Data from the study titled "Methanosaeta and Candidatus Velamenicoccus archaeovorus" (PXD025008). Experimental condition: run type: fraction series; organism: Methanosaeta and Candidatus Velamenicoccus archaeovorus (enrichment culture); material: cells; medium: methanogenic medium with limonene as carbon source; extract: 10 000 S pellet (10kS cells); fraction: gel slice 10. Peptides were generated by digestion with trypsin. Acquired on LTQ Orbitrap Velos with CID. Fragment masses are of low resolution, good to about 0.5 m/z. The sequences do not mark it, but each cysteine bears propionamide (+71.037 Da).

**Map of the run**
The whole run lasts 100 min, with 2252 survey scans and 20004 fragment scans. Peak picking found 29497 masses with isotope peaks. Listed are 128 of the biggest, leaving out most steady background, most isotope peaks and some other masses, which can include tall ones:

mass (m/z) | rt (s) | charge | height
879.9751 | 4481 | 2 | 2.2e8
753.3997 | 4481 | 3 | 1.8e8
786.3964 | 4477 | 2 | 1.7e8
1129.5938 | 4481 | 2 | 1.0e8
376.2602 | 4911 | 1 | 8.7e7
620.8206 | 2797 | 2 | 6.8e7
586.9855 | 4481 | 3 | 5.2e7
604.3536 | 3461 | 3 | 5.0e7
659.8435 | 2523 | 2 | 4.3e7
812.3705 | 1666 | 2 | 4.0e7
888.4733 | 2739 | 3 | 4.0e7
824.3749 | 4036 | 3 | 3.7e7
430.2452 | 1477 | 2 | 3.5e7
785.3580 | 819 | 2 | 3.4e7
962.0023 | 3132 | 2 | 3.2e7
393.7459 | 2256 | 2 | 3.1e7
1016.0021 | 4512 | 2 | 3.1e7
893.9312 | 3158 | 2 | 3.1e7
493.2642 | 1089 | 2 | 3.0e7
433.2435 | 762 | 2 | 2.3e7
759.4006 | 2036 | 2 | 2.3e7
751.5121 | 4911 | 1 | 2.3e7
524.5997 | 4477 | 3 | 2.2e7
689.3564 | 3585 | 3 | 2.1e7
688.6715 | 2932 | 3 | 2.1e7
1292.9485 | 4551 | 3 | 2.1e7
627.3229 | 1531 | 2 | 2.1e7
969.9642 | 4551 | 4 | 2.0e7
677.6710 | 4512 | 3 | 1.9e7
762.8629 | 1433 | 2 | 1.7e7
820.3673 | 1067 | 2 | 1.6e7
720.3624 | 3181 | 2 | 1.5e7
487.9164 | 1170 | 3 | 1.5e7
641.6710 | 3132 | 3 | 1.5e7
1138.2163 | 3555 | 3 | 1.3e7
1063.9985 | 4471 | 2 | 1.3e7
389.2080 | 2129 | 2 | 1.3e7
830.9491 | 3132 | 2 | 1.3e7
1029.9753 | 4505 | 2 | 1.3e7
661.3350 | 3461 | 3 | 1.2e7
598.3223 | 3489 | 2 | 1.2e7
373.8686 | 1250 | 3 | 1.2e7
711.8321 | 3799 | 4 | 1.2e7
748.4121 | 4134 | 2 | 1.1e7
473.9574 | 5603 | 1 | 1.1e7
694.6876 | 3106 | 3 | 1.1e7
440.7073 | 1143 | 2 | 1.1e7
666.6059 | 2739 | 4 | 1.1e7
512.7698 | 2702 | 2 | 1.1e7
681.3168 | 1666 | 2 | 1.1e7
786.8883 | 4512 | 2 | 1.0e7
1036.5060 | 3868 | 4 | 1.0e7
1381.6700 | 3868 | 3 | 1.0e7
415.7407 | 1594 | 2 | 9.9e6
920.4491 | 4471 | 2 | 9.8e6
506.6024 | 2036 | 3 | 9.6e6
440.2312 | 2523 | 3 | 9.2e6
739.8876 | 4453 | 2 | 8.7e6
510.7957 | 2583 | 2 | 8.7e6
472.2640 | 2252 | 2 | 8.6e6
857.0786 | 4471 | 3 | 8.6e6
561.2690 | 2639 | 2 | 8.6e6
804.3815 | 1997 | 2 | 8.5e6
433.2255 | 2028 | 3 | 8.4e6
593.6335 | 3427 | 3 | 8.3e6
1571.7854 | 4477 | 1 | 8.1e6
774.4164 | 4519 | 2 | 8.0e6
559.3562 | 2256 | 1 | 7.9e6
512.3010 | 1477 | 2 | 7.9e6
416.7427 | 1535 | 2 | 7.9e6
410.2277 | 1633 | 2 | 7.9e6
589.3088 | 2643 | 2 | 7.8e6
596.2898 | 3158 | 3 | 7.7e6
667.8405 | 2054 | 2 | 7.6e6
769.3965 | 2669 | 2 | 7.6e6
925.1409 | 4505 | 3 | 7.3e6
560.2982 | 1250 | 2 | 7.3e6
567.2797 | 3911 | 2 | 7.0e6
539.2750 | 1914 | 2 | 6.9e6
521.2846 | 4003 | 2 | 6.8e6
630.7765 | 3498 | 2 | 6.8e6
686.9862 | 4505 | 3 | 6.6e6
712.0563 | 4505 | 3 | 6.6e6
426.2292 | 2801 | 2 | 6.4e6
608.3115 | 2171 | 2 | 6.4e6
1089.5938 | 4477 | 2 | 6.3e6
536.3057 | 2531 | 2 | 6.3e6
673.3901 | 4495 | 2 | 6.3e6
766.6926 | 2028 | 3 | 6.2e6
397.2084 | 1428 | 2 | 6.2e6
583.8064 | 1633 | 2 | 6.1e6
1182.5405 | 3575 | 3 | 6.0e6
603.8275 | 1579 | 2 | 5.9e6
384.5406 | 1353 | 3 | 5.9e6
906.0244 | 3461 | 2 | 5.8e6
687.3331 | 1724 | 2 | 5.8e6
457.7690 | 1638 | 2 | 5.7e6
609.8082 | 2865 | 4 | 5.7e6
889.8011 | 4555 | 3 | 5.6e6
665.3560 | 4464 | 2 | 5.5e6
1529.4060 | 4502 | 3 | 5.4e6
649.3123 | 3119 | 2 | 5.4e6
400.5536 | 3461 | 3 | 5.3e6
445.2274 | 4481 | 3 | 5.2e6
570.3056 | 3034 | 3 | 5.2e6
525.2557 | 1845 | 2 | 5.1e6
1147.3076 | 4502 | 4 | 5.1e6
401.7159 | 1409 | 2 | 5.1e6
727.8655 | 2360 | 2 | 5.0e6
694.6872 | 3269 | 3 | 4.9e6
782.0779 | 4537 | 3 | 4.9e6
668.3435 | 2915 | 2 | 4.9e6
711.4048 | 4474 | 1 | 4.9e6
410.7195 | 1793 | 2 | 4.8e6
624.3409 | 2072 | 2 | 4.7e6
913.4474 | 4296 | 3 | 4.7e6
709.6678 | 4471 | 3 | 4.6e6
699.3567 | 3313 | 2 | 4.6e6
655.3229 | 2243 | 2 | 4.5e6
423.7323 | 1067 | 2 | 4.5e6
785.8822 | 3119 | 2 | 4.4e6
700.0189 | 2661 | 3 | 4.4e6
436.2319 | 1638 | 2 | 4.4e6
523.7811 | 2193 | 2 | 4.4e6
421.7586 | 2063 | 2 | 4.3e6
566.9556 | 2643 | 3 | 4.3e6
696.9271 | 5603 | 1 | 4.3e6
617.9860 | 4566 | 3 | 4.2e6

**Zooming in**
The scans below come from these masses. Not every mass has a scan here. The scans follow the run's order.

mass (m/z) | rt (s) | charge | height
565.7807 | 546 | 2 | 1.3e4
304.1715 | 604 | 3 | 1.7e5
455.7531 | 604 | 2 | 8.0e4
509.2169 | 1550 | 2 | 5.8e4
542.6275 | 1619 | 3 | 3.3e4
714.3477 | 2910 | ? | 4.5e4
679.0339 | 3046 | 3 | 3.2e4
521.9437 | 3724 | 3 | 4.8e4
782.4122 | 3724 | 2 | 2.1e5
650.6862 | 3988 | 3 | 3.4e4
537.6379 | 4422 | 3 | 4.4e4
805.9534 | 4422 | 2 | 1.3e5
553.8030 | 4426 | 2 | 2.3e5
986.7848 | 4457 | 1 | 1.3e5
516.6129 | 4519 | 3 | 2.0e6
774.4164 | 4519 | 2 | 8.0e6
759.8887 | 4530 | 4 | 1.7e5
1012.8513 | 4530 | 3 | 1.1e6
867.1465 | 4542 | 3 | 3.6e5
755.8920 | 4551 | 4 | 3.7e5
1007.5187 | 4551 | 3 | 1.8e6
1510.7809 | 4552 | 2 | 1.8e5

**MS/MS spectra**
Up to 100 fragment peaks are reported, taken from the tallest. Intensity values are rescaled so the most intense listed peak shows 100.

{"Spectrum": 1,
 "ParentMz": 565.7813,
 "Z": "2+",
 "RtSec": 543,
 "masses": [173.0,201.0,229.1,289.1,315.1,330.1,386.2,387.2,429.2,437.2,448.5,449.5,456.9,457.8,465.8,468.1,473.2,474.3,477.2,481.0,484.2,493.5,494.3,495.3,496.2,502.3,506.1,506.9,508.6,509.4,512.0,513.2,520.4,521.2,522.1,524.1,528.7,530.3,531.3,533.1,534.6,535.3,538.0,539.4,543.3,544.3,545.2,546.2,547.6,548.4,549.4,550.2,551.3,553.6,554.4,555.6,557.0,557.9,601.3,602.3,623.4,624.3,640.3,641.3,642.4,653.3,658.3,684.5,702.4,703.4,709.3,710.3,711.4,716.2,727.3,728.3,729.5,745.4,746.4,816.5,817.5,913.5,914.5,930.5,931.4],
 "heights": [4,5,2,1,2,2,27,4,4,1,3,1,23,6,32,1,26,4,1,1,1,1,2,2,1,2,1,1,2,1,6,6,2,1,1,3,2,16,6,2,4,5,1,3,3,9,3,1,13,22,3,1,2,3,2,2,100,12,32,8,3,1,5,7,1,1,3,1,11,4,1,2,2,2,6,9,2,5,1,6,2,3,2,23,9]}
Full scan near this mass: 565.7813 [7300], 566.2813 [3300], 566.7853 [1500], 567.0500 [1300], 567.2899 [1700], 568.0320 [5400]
Marked peaks: -
Top candidate: unidentified

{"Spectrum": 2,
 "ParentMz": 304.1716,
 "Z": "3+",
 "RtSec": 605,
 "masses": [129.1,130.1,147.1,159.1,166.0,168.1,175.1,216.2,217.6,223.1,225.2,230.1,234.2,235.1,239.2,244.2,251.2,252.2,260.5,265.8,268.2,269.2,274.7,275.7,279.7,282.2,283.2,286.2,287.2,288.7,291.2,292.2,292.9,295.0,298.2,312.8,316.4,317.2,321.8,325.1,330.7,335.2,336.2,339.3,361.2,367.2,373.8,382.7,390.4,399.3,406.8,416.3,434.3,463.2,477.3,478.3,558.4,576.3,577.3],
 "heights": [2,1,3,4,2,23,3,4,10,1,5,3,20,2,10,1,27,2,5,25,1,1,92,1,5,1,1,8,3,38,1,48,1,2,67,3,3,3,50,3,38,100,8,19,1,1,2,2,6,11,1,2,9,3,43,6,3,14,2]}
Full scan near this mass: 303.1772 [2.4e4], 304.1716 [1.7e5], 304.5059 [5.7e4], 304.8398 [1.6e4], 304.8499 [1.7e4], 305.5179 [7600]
Marked peaks: y1-H2O 129.1, y1 147.1, y3²⁺ 168.1, y2-H2O 216.2, y4²⁺ 217.6, y2 234.2, b4²⁺ 239.2, b2 251.2, b5²⁺ 288.7, precursor-H2O³⁺ 298.2, y6²⁺ 330.7, y3 335.2, b6²⁺ 339.3, y7²⁺ 399.3, y4 434.3, b4 477.3, b4+i 478.3, b5-H2O 558.4, b5 576.3, b5+i 577.3
Top candidate: LHPEVTSK
Match confidence: very strong, 99%

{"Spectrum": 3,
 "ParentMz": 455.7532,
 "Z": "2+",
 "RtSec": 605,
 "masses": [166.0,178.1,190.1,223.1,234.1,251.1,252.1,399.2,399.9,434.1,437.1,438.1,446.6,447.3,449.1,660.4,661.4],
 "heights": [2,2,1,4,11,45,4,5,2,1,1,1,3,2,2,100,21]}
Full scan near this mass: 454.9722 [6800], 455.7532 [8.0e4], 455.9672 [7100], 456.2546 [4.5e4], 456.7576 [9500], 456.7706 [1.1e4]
Same neutral mass as scan 2, in a different charge state and at about the same time. The peaks in common include that scan's b2, y2 and y7²⁺.
Marked peaks: a2 223.1, y2 234.1, b2 251.1, y7²⁺ 399.2, precursor-H2O²⁺ 446.6, y6 660.4, y6+i 661.4
Top candidate: LHPEVTSK
Match confidence: very strong, 98%

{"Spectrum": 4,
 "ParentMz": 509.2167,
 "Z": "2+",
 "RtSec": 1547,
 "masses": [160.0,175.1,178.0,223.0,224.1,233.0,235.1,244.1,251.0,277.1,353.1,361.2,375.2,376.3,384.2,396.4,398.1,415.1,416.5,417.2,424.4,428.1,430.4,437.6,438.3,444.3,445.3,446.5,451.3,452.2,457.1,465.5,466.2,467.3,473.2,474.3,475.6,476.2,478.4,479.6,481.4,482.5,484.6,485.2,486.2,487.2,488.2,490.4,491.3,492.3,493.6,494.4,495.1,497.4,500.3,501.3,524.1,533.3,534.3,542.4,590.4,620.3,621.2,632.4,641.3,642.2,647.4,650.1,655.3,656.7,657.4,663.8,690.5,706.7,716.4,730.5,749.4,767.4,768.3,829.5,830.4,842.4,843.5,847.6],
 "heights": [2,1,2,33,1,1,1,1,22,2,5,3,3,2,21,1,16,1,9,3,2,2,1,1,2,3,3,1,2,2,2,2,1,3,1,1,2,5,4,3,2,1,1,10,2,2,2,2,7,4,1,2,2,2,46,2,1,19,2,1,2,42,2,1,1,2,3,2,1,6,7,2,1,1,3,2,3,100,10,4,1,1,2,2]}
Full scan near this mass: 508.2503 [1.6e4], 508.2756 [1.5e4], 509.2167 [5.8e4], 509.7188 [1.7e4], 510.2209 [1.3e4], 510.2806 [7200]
Marked peaks: a2 223.0, b2 251.0, y3 361.2, y7²⁺ 384.2, b3 398.1, b4-H2O 467.3, y4 476.2, b4 485.2, b4+i 486.2, precursor-H2O²⁺ 500.3, y5 533.3, y5+i 534.3, y6 620.3, y6+i 621.2, y7-H2O 749.4, y7 767.4, y7+i 768.3
Top candidate: SYFSGDADR
Match confidence: very strong, 99%

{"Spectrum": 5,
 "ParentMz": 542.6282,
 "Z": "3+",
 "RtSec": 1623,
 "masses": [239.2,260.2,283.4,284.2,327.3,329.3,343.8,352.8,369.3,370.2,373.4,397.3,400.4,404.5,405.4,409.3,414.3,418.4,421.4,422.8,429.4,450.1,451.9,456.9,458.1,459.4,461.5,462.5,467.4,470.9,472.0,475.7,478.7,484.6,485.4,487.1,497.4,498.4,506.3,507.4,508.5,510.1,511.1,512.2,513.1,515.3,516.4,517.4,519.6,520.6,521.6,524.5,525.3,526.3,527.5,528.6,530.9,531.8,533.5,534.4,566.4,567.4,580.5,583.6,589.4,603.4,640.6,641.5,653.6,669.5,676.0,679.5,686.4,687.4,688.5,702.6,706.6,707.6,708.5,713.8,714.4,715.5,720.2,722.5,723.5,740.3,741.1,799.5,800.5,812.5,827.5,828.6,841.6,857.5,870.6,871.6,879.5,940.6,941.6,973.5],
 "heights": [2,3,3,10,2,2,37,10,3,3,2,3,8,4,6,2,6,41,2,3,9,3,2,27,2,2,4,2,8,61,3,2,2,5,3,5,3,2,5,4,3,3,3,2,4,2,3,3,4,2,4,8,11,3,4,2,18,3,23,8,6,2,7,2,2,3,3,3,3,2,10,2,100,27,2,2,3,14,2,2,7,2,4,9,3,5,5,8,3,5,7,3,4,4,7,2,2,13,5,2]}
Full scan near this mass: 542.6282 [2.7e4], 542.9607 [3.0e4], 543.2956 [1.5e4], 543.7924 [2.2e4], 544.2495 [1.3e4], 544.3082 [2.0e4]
Marked peaks: b6²⁺ 284.2, y6²⁺ 343.8, y7²⁺ 400.4, b5 467.4, b9²⁺ 470.9, y9²⁺ 530.9, b6 566.4, b6+i 567.4, b7 653.6, b13²⁺ 676.0, y6 686.4, y6+i 687.4, y7 799.5, y7+i 800.5, b8 827.5, b8+i 828.6, b9 940.6, b9+i 941.6, y8 973.5
Top candidate: KAPAVVSCIPQNAEK
Match confidence: very strong, 99%

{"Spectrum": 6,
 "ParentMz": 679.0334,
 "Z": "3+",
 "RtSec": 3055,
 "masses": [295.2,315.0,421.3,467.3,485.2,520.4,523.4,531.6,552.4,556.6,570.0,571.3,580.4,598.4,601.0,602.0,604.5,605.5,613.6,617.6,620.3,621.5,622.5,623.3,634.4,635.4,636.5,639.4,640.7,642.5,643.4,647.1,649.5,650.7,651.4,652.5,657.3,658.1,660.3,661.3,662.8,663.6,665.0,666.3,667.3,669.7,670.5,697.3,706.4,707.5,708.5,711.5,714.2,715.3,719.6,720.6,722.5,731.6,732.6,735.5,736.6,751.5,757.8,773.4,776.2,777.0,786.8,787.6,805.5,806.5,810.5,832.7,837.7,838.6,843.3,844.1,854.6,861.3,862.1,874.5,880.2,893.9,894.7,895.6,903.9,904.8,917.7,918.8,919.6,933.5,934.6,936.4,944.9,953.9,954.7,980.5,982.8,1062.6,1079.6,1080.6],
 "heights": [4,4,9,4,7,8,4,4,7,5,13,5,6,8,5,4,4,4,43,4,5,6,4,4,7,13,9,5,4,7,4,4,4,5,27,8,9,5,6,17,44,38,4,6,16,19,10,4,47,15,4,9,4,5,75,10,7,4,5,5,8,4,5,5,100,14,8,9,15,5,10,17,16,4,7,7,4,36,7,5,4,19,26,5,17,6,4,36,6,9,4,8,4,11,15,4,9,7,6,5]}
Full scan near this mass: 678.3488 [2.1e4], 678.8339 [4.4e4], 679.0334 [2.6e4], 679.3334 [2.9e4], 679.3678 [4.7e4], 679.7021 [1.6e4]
Marked peaks: b4 315.0, b6 485.2, y9²⁺ 570.0, b7 598.4, y10²⁺ 613.6, b13²⁺ 661.3, y11²⁺ 662.8, b8 711.5, y12²⁺ 719.6, y13²⁺ 776.2, b9 810.5, y14²⁺ 832.7, y15²⁺ 861.3, y16²⁺ 918.8, y17²⁺ 953.9, y18²⁺ 982.8
Top candidate: AGADGLLLVSPYYNKPTQK
Match confidence: very strong, 99%

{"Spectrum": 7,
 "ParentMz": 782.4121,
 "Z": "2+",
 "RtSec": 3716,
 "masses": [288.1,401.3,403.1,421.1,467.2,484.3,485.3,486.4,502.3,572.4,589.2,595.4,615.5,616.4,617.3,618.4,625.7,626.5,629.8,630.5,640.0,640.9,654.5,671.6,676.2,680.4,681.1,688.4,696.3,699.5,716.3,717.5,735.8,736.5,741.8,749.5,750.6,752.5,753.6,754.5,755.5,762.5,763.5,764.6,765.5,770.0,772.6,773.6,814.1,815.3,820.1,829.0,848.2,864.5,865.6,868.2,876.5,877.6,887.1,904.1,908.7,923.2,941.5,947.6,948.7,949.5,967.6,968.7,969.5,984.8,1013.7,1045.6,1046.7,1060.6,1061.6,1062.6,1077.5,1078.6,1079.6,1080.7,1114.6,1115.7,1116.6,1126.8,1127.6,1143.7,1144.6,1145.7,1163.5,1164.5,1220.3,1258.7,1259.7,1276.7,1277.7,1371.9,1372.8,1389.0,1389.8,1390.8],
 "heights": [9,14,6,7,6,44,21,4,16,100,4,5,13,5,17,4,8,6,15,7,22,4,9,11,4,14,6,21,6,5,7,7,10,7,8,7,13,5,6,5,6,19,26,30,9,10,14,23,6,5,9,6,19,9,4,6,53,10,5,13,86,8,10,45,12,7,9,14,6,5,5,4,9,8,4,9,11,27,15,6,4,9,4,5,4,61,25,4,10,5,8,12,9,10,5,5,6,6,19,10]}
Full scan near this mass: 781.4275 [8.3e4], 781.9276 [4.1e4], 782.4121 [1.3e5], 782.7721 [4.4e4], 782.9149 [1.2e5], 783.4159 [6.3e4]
Marked peaks: b3-H2O or y2 288.1, y3 401.3, b4-H2O 403.1, b4 421.1, y4-H2O 484.3, y4 502.3, y10²⁺ 572.4, a6 589.2, y5 615.5, y5+i 616.4, b6 617.3, b6+i 618.4, y11²⁺ 629.8, y12²⁺ 680.4, b7 688.4, y6 762.5, precursor-H2O²⁺ 773.6, y7 876.5, y7+i 877.6, y8 947.6, y8+i 948.7, b9 949.5, y9 1046.7, b10 1062.6, y10 1143.7, y10+i 1144.6, b11 1163.5, b11+i 1164.5, y11 1258.7, y11+i 1259.7, b12 1276.7, b12+i 1277.7, b13-NH3 1372.8, b13 1389.8, b13+i 1390.8
Top candidate: GFTDPVANM[Oxidation]LTLIR
Match confidence: very strong, 99%

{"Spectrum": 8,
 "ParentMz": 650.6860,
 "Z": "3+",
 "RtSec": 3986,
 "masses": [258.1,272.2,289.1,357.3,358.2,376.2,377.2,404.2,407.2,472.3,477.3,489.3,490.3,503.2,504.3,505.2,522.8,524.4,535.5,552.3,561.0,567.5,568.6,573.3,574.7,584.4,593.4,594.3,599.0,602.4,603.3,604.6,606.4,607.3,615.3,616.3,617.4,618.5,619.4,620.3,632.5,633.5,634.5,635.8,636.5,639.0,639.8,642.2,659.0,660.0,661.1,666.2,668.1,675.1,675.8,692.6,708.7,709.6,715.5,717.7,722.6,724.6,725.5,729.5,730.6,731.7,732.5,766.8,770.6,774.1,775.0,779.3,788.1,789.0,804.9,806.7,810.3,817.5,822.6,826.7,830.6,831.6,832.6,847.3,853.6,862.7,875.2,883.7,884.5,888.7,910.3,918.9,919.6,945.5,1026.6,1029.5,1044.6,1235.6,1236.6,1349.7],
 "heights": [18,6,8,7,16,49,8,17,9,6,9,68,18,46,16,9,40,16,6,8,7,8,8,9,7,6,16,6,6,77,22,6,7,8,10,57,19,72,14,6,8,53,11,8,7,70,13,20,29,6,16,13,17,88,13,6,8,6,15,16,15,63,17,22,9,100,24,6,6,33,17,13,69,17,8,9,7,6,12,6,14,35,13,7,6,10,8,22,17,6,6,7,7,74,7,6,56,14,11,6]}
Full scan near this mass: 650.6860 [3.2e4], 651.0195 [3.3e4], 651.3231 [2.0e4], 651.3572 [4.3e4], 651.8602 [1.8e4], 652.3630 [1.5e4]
Marked peaks: y2-NH3 272.2, y2 289.1, a4 357.3, y3-H2O or y6²⁺ 358.2, y3 376.2, y3+i 377.2, y4-NH3 472.3, y4 489.3, y4+i 490.3, y13³⁺ 522.8, b10²⁺ 561.0, y5-H2O 584.4, y5 602.4, y5+i 603.3, b11²⁺ 618.5, y11²⁺ or b12-H2O²⁺ 666.2, b12²⁺ 675.1, y6 715.5, b13-H2O²⁺ 722.6, b13²⁺ 731.7, b14²⁺ 788.1, b15-H2O²⁺ 822.6, y7 830.6, b15²⁺ 831.6, b8 847.3, y15²⁺ 883.7, b16²⁺ 888.7, y16²⁺ 918.9, b11 1235.6, b11+i 1236.6
Top candidate: IALSHPEVWSDILLSNR
Match confidence: very strong, 99%

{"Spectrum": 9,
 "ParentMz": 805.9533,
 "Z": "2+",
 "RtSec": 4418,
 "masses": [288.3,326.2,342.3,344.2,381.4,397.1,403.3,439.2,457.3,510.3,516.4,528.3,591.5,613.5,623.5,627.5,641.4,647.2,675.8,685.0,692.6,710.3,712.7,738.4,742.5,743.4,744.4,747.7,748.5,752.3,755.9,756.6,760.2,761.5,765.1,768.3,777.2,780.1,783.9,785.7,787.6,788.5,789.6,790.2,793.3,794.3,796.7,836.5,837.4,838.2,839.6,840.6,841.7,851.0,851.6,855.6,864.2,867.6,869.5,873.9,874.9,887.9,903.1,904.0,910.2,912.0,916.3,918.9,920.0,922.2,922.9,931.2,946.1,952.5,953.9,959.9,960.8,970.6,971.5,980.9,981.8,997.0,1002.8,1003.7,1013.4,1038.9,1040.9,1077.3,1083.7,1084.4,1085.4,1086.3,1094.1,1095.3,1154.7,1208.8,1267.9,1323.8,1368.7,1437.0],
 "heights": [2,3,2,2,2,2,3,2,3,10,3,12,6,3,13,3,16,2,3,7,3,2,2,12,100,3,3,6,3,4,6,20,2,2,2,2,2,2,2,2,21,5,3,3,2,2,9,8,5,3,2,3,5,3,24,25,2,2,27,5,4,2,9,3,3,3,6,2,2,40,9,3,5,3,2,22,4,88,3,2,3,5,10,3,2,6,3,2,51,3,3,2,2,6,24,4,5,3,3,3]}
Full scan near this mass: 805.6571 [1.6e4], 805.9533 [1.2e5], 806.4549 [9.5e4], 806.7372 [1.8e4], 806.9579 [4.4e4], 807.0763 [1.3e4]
Marked peaks: y2 288.3, b3-H2O 326.2, b3 344.2, y3 403.3, b4-H2O 439.2, b4 457.3, b5-H2O 510.3, y4 516.4, b5 528.3, a6 613.5, b6-H2O 623.5, y5-H2O 627.5, b6 641.4, b7-H2O 738.4, y6 742.5, y6+i 743.4, b7 756.6, precursor-H2O²⁺ 796.7, b8-H2O 851.6, y7 855.6, b8 869.5, y8-H2O 952.5, y8 970.6, y8+i 971.5, y9 1083.7, y10 1154.7, b11 1208.8, y11 1267.9, b12 1323.8, y12 1368.7, b13 1437.0
Top candidate: IETLAIDIPEIDLR
Match confidence: very strong, 99%

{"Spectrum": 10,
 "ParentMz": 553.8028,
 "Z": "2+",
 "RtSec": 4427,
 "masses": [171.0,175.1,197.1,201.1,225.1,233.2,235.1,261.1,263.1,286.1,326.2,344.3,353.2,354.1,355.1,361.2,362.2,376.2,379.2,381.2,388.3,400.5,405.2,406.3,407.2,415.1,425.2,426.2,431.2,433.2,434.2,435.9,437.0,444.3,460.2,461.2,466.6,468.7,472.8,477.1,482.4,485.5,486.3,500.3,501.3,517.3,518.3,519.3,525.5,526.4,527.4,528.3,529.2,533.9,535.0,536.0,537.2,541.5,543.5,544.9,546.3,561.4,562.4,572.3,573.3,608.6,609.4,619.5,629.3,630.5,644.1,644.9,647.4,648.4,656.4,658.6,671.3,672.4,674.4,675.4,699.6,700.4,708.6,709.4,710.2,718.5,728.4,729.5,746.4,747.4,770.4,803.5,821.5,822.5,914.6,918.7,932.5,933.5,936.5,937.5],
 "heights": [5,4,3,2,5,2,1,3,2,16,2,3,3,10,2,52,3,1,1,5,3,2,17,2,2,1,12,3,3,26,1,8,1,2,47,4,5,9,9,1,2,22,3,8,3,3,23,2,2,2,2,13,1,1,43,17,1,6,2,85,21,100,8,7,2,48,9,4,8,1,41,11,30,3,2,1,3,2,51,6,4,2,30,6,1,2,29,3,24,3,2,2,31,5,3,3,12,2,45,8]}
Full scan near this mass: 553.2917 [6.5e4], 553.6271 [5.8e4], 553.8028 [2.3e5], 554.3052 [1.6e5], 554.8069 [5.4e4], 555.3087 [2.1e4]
Marked peaks: y1 175.1, b3 286.1, y2 361.2, y2+i 362.2, a4 405.2, b4 433.2, b4+i 434.2, y3 460.2, y3+i 461.2, y7²⁺ 468.7, a5 518.3, b5-H2O 528.3, b5-H2O+i 529.2, precursor-H2O²⁺ 544.9, b5 546.3, y4 561.4, y4+i 562.4, b6-H2O 629.3, b6-H2O+i 630.5, b6 647.4, b6+i 648.4, y5-H2O 656.4, y5 674.4, y5+i 675.4, b7-H2O 728.4, b7-H2O+i 729.5, b7 746.4, b7+i 747.4, y6 821.5, y6+i 822.5, b8-H2O 914.6, b8 932.5, b8+i 933.5, y7 936.5, y7+i 937.5
Top candidate: GLDFLTVWR
Match confidence: very strong, 99%

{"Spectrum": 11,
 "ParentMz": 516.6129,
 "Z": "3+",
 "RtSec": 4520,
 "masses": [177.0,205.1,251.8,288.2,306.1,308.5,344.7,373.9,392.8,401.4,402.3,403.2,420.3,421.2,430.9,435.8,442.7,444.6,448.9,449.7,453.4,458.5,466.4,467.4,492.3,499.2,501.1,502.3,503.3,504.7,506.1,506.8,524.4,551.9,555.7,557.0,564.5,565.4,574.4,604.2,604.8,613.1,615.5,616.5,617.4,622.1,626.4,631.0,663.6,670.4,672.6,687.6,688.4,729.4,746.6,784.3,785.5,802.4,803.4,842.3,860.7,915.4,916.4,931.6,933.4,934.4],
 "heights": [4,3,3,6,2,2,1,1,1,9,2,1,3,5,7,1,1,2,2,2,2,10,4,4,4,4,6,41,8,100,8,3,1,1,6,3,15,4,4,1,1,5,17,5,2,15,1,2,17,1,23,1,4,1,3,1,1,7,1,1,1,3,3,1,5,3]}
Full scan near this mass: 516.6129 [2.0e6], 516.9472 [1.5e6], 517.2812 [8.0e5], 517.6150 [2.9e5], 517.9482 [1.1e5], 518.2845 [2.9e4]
Relative to scan 7, this peptide measures about 15.99 Da lighter. Shared peaks include that scan's b4, b7, y3, y4 and y5. Shifted by that mass, divided by the ion's charge: that scan's b9 to 933.4, y6 to 746.6, y8 to 931.6, y10²⁺ to 564.5, y12²⁺ to 672.6.
Marked peaks: a2 177.0, b2 205.1, y4²⁺ 251.8, b3 306.1, y3 401.4, y3+i 402.3, b4 421.2, y7²⁺ 430.9, b9-H2O²⁺ 458.5, y8²⁺ 466.4, y4 502.3, y4+i 503.3, y10²⁺ 564.5, b11²⁺ 574.4, y5 615.5, y5+i 616.5, y11²⁺ or b12-H2O²⁺ 622.1, y12-H2O²⁺ 663.6, y12²⁺ 672.6, b7 688.4, y6 746.6, b8 802.4, b8+i 803.4, b9-H2O 915.4, y8 931.6, b9 933.4, b9+i 934.4
Top candidate: GFTDPVANMLTLIR
Match confidence: very strong, 99%

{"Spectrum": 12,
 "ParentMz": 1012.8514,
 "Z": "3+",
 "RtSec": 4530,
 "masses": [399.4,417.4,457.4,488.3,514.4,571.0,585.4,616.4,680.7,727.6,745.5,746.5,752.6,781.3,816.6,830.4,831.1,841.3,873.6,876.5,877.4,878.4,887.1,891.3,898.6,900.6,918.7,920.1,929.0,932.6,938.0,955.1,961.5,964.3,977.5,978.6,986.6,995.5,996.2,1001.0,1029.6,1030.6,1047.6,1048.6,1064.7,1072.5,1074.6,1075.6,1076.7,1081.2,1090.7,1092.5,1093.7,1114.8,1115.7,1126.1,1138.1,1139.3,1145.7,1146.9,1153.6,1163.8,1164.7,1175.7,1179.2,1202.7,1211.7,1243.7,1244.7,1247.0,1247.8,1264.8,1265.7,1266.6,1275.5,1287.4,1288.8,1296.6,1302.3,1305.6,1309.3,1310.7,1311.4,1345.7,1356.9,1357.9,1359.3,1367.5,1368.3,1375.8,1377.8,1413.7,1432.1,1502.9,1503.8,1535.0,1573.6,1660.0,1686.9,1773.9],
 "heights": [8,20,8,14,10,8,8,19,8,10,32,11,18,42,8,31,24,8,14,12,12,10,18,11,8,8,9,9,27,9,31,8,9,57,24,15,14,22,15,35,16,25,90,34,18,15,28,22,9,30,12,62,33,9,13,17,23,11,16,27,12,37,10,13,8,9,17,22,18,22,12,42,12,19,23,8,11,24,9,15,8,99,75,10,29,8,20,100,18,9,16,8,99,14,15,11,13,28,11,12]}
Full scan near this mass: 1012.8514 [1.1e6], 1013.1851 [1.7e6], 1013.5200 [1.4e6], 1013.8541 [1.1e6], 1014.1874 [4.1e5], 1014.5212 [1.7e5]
Marked peaks: y3-H2O 399.4, y3 417.4, y4 488.3, y5 616.4, y12-H2O²⁺ 680.7, y6-H2O 727.6, y6 745.5, y6+i 746.5, b15²⁺ 752.6, b16²⁺ 781.3, b17²⁺ 830.4, y15²⁺ 841.3, b9-H2O 873.6, y7 876.5, b18²⁺ 887.1, b19²⁺ 938.0, b20-H2O²⁺ 964.3, y8 977.5, y8+i 978.6, y18²⁺ 995.5, b11-H2O 1029.6, b21²⁺ or b11-NH3 1030.6, b11 1047.6, b11+i 1048.6, y9-H2O 1074.6, y9-H2O+i 1075.6, b22²⁺ 1081.2, y9 1092.5, y9+i 1093.7, y10-H2O 1145.7, b23²⁺ 1146.9, y10 1163.8, y10+i 1164.7, b13 1243.7, b13+i 1244.7, y11 1264.8, y11+i 1265.7, b25²⁺ 1275.5, y24²⁺ 1305.6, b26²⁺ 1310.7, b14 1356.9, b14+i 1357.9, b27²⁺ 1367.5, y12 1377.8, b28²⁺ 1432.1, b15 1503.8, b17 1660.0
Top candidate: GIASVSM[Oxidation]QTGVPVIFGVITADTMEQAIER
Match confidence: very strong, 99%

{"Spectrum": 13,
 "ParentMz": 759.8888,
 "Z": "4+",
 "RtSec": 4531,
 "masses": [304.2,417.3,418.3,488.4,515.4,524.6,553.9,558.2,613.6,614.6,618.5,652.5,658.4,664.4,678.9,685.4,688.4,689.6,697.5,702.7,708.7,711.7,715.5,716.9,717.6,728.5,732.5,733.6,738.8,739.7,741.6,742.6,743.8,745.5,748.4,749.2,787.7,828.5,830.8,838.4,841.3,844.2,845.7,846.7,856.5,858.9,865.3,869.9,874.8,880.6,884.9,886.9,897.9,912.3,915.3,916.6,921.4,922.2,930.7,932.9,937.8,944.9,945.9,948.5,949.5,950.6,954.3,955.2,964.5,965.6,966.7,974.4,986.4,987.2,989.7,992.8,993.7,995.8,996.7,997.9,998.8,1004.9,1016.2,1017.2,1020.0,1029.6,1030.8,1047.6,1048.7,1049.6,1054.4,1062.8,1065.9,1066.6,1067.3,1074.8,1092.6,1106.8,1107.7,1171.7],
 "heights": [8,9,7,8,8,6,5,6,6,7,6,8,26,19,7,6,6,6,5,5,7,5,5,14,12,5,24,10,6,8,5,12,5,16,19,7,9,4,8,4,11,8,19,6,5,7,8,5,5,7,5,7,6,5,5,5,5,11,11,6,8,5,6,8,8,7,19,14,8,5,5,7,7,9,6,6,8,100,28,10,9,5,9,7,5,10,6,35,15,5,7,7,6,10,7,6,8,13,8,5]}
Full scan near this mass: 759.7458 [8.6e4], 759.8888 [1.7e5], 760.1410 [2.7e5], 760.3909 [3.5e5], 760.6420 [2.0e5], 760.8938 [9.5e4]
Same neutral mass as scan 12, at another charge and at about the same time. Shared peaks include scan 12's b11, b19²⁺, y3, y4, y6, y9, y15²⁺ and y18²⁺.
Marked peaks: y2 304.2, y3 417.3, y4 488.4, b6 515.4, y6 745.5, y15²⁺ 841.3, b19²⁺ 937.8, b10 948.5, y18²⁺ 995.8, b11-H2O 1029.6, b11 1047.6, b11+i 1048.7, y9 1092.6
Top candidate: GIASVSM[Oxidation]QTGVPVIFGVITADTMEQAIER
Match confidence: strong, 90%

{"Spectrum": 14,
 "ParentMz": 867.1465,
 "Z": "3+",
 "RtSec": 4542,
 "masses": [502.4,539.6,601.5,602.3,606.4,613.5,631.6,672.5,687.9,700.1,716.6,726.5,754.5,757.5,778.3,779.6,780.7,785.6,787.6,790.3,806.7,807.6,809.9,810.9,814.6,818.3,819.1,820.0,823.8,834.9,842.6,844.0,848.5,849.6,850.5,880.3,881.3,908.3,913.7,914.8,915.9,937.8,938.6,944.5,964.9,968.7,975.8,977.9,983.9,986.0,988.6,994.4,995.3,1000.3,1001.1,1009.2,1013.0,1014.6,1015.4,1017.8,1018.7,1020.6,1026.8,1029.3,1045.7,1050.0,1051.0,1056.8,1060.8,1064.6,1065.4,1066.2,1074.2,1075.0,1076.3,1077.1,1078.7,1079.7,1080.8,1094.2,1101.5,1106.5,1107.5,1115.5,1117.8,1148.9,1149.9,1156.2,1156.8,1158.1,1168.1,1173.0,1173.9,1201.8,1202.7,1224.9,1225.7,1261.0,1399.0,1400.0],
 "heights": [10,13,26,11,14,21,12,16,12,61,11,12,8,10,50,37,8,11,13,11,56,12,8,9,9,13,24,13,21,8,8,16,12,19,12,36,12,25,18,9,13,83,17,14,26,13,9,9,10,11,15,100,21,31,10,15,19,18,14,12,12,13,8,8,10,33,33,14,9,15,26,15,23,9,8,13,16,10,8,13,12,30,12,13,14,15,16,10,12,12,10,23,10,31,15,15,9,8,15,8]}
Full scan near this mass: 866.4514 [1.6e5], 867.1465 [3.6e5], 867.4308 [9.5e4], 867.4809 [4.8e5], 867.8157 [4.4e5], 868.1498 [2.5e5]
Marked peaks: y4 502.4, y5 or b11²⁺ 601.5, b6 613.5, y6 672.5, y12²⁺ 700.1, b7 726.5, y13²⁺ 778.3, y7 785.6, b14²⁺ 787.6, y14²⁺ 806.7, y15²⁺ 880.3, b16²⁺ 908.3, y8 913.7, y8+i 914.8, y16²⁺ 937.8, b17²⁺ 964.9, b9 988.6, y17²⁺ 994.4, b18²⁺ 1000.3, y9 1026.8, b10 1045.7, b19²⁺ 1050.0, y18²⁺ 1051.0, b20²⁺ or y19-H2O²⁺ 1106.5, y19²⁺ 1115.5, y20²⁺ 1173.0, b11 1201.8, b11+i 1202.7, y12 1399.0, y12+i 1400.0
Top candidate: AALDEIIDFGRPQFIQLAVLVDR
Match confidence: very strong, 99%

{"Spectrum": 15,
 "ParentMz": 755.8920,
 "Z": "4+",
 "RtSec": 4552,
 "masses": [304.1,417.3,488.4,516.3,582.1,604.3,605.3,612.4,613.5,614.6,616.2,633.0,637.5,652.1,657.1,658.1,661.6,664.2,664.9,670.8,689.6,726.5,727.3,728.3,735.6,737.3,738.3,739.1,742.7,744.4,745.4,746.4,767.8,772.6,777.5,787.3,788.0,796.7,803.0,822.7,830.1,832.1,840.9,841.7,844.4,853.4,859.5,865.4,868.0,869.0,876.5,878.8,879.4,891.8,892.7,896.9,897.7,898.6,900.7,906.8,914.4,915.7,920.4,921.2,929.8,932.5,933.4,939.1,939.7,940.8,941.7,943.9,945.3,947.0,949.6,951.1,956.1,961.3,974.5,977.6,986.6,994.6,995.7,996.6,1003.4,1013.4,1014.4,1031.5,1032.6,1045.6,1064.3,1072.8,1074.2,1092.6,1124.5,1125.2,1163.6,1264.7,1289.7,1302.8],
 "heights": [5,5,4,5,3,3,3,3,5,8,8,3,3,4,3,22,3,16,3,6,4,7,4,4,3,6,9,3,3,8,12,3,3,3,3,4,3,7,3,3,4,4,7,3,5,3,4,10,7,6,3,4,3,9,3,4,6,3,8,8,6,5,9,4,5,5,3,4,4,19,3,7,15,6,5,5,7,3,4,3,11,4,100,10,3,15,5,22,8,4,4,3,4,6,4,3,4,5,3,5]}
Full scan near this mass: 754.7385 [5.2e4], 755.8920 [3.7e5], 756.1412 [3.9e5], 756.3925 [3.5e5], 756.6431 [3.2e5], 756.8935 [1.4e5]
Against scan 13, the neutral mass is about 15.99 Da lighter. The peaks in common include scan 13's y2, y3, y4, y6, y9 and y18²⁺. Shifted by that mass: scan 13's b10 to 932.5, b11 to 1031.5.
Marked peaks: y2 304.1, y3 417.3, y4 488.4, y6 745.4, y6+i 746.4, y7 876.5, b19-H2O²⁺ 920.4, b10 932.5, b10+i 933.4, y18-H2O²⁺ 986.6, y18²⁺ 995.7, b11-H2O or b21-H2O²⁺ 1013.4, b11 1031.5, b11+i 1032.6, y9 1092.6, y10 1163.6
Top candidate: GIASVSMQTGVPVIFGVITADTMEQAIER
Match confidence: very strong, 99%

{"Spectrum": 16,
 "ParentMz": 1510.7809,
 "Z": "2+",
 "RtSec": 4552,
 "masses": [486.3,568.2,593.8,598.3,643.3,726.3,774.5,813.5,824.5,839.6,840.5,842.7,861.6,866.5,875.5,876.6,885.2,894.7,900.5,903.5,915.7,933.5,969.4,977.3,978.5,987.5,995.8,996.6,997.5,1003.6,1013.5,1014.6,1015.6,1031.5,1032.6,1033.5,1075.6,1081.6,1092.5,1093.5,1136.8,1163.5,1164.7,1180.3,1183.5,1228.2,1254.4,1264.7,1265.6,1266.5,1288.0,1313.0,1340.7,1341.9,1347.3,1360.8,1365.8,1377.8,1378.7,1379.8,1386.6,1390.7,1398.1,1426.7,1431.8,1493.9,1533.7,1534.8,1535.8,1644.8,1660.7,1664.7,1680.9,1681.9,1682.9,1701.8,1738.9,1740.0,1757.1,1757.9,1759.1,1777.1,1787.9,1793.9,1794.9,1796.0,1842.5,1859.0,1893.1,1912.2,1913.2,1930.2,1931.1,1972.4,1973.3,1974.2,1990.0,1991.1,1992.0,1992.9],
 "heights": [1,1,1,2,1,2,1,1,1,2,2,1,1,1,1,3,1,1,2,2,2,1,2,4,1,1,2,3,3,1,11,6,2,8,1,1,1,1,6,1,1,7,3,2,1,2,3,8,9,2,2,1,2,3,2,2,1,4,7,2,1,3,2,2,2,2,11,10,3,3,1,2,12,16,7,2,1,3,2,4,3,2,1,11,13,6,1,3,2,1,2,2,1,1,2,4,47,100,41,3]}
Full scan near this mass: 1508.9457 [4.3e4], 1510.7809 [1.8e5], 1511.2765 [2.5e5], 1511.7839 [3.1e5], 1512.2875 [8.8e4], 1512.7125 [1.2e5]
Same neutral mass as scan 15, at another charge and at about the same time. Recurring here: scan 15's b11, y7, y9 and y10.
Marked peaks: y5-H2O 598.3, y7 876.6, y8 977.3, y8+i 978.5, b11-H2O 1013.5, b11 1031.5, b11+i 1032.6, y9 1092.5, y9+i 1093.5, y10 1163.5, y11 1264.7, y12 1377.8, y14 1533.7, y14+i 1534.8, y15 1680.9, y15+i 1681.9, b18-NH3 1740.0, y16 1793.9, y16+i 1794.9, y18 1990.0
Top candidate: GIASVSMQTGVPVIFGVITADTMEQAIER
Match confidence: strong, 90%

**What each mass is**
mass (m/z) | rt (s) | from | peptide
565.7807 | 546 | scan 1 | unassigned
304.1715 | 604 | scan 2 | LHPEVTSK
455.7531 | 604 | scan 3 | LHPEVTSK
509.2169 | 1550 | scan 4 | SYFSGDADR
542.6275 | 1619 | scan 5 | KAPAVVSCIPQNAEK
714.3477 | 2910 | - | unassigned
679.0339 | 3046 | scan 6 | AGADGLLLVSPYYNKPTQK
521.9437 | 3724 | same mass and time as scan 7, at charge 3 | GFTDPVANM[Oxidation]LTLIR
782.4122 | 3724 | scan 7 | GFTDPVANM[Oxidation]LTLIR
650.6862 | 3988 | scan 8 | IALSHPEVWSDILLSNR
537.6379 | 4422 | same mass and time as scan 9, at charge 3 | IETLAIDIPEIDLR
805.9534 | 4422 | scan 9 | IETLAIDIPEIDLR
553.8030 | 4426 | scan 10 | GLDFLTVWR
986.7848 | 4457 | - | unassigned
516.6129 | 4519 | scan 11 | GFTDPVANMLTLIR
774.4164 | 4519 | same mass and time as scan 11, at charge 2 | GFTDPVANMLTLIR
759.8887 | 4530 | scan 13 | GIASVSM[Oxidation]QTGVPVIFGVITADTMEQAIER
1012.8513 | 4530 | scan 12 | GIASVSM[Oxidation]QTGVPVIFGVITADTMEQAIER
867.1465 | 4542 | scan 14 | AALDEIIDFGRPQFIQLAVLVDR
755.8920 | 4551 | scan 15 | GIASVSMQTGVPVIFGVITADTMEQAIER
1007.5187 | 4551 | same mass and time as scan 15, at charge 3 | GIASVSMQTGVPVIFGVITADTMEQAIER
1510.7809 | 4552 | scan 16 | GIASVSMQTGVPVIFGVITADTMEQAIER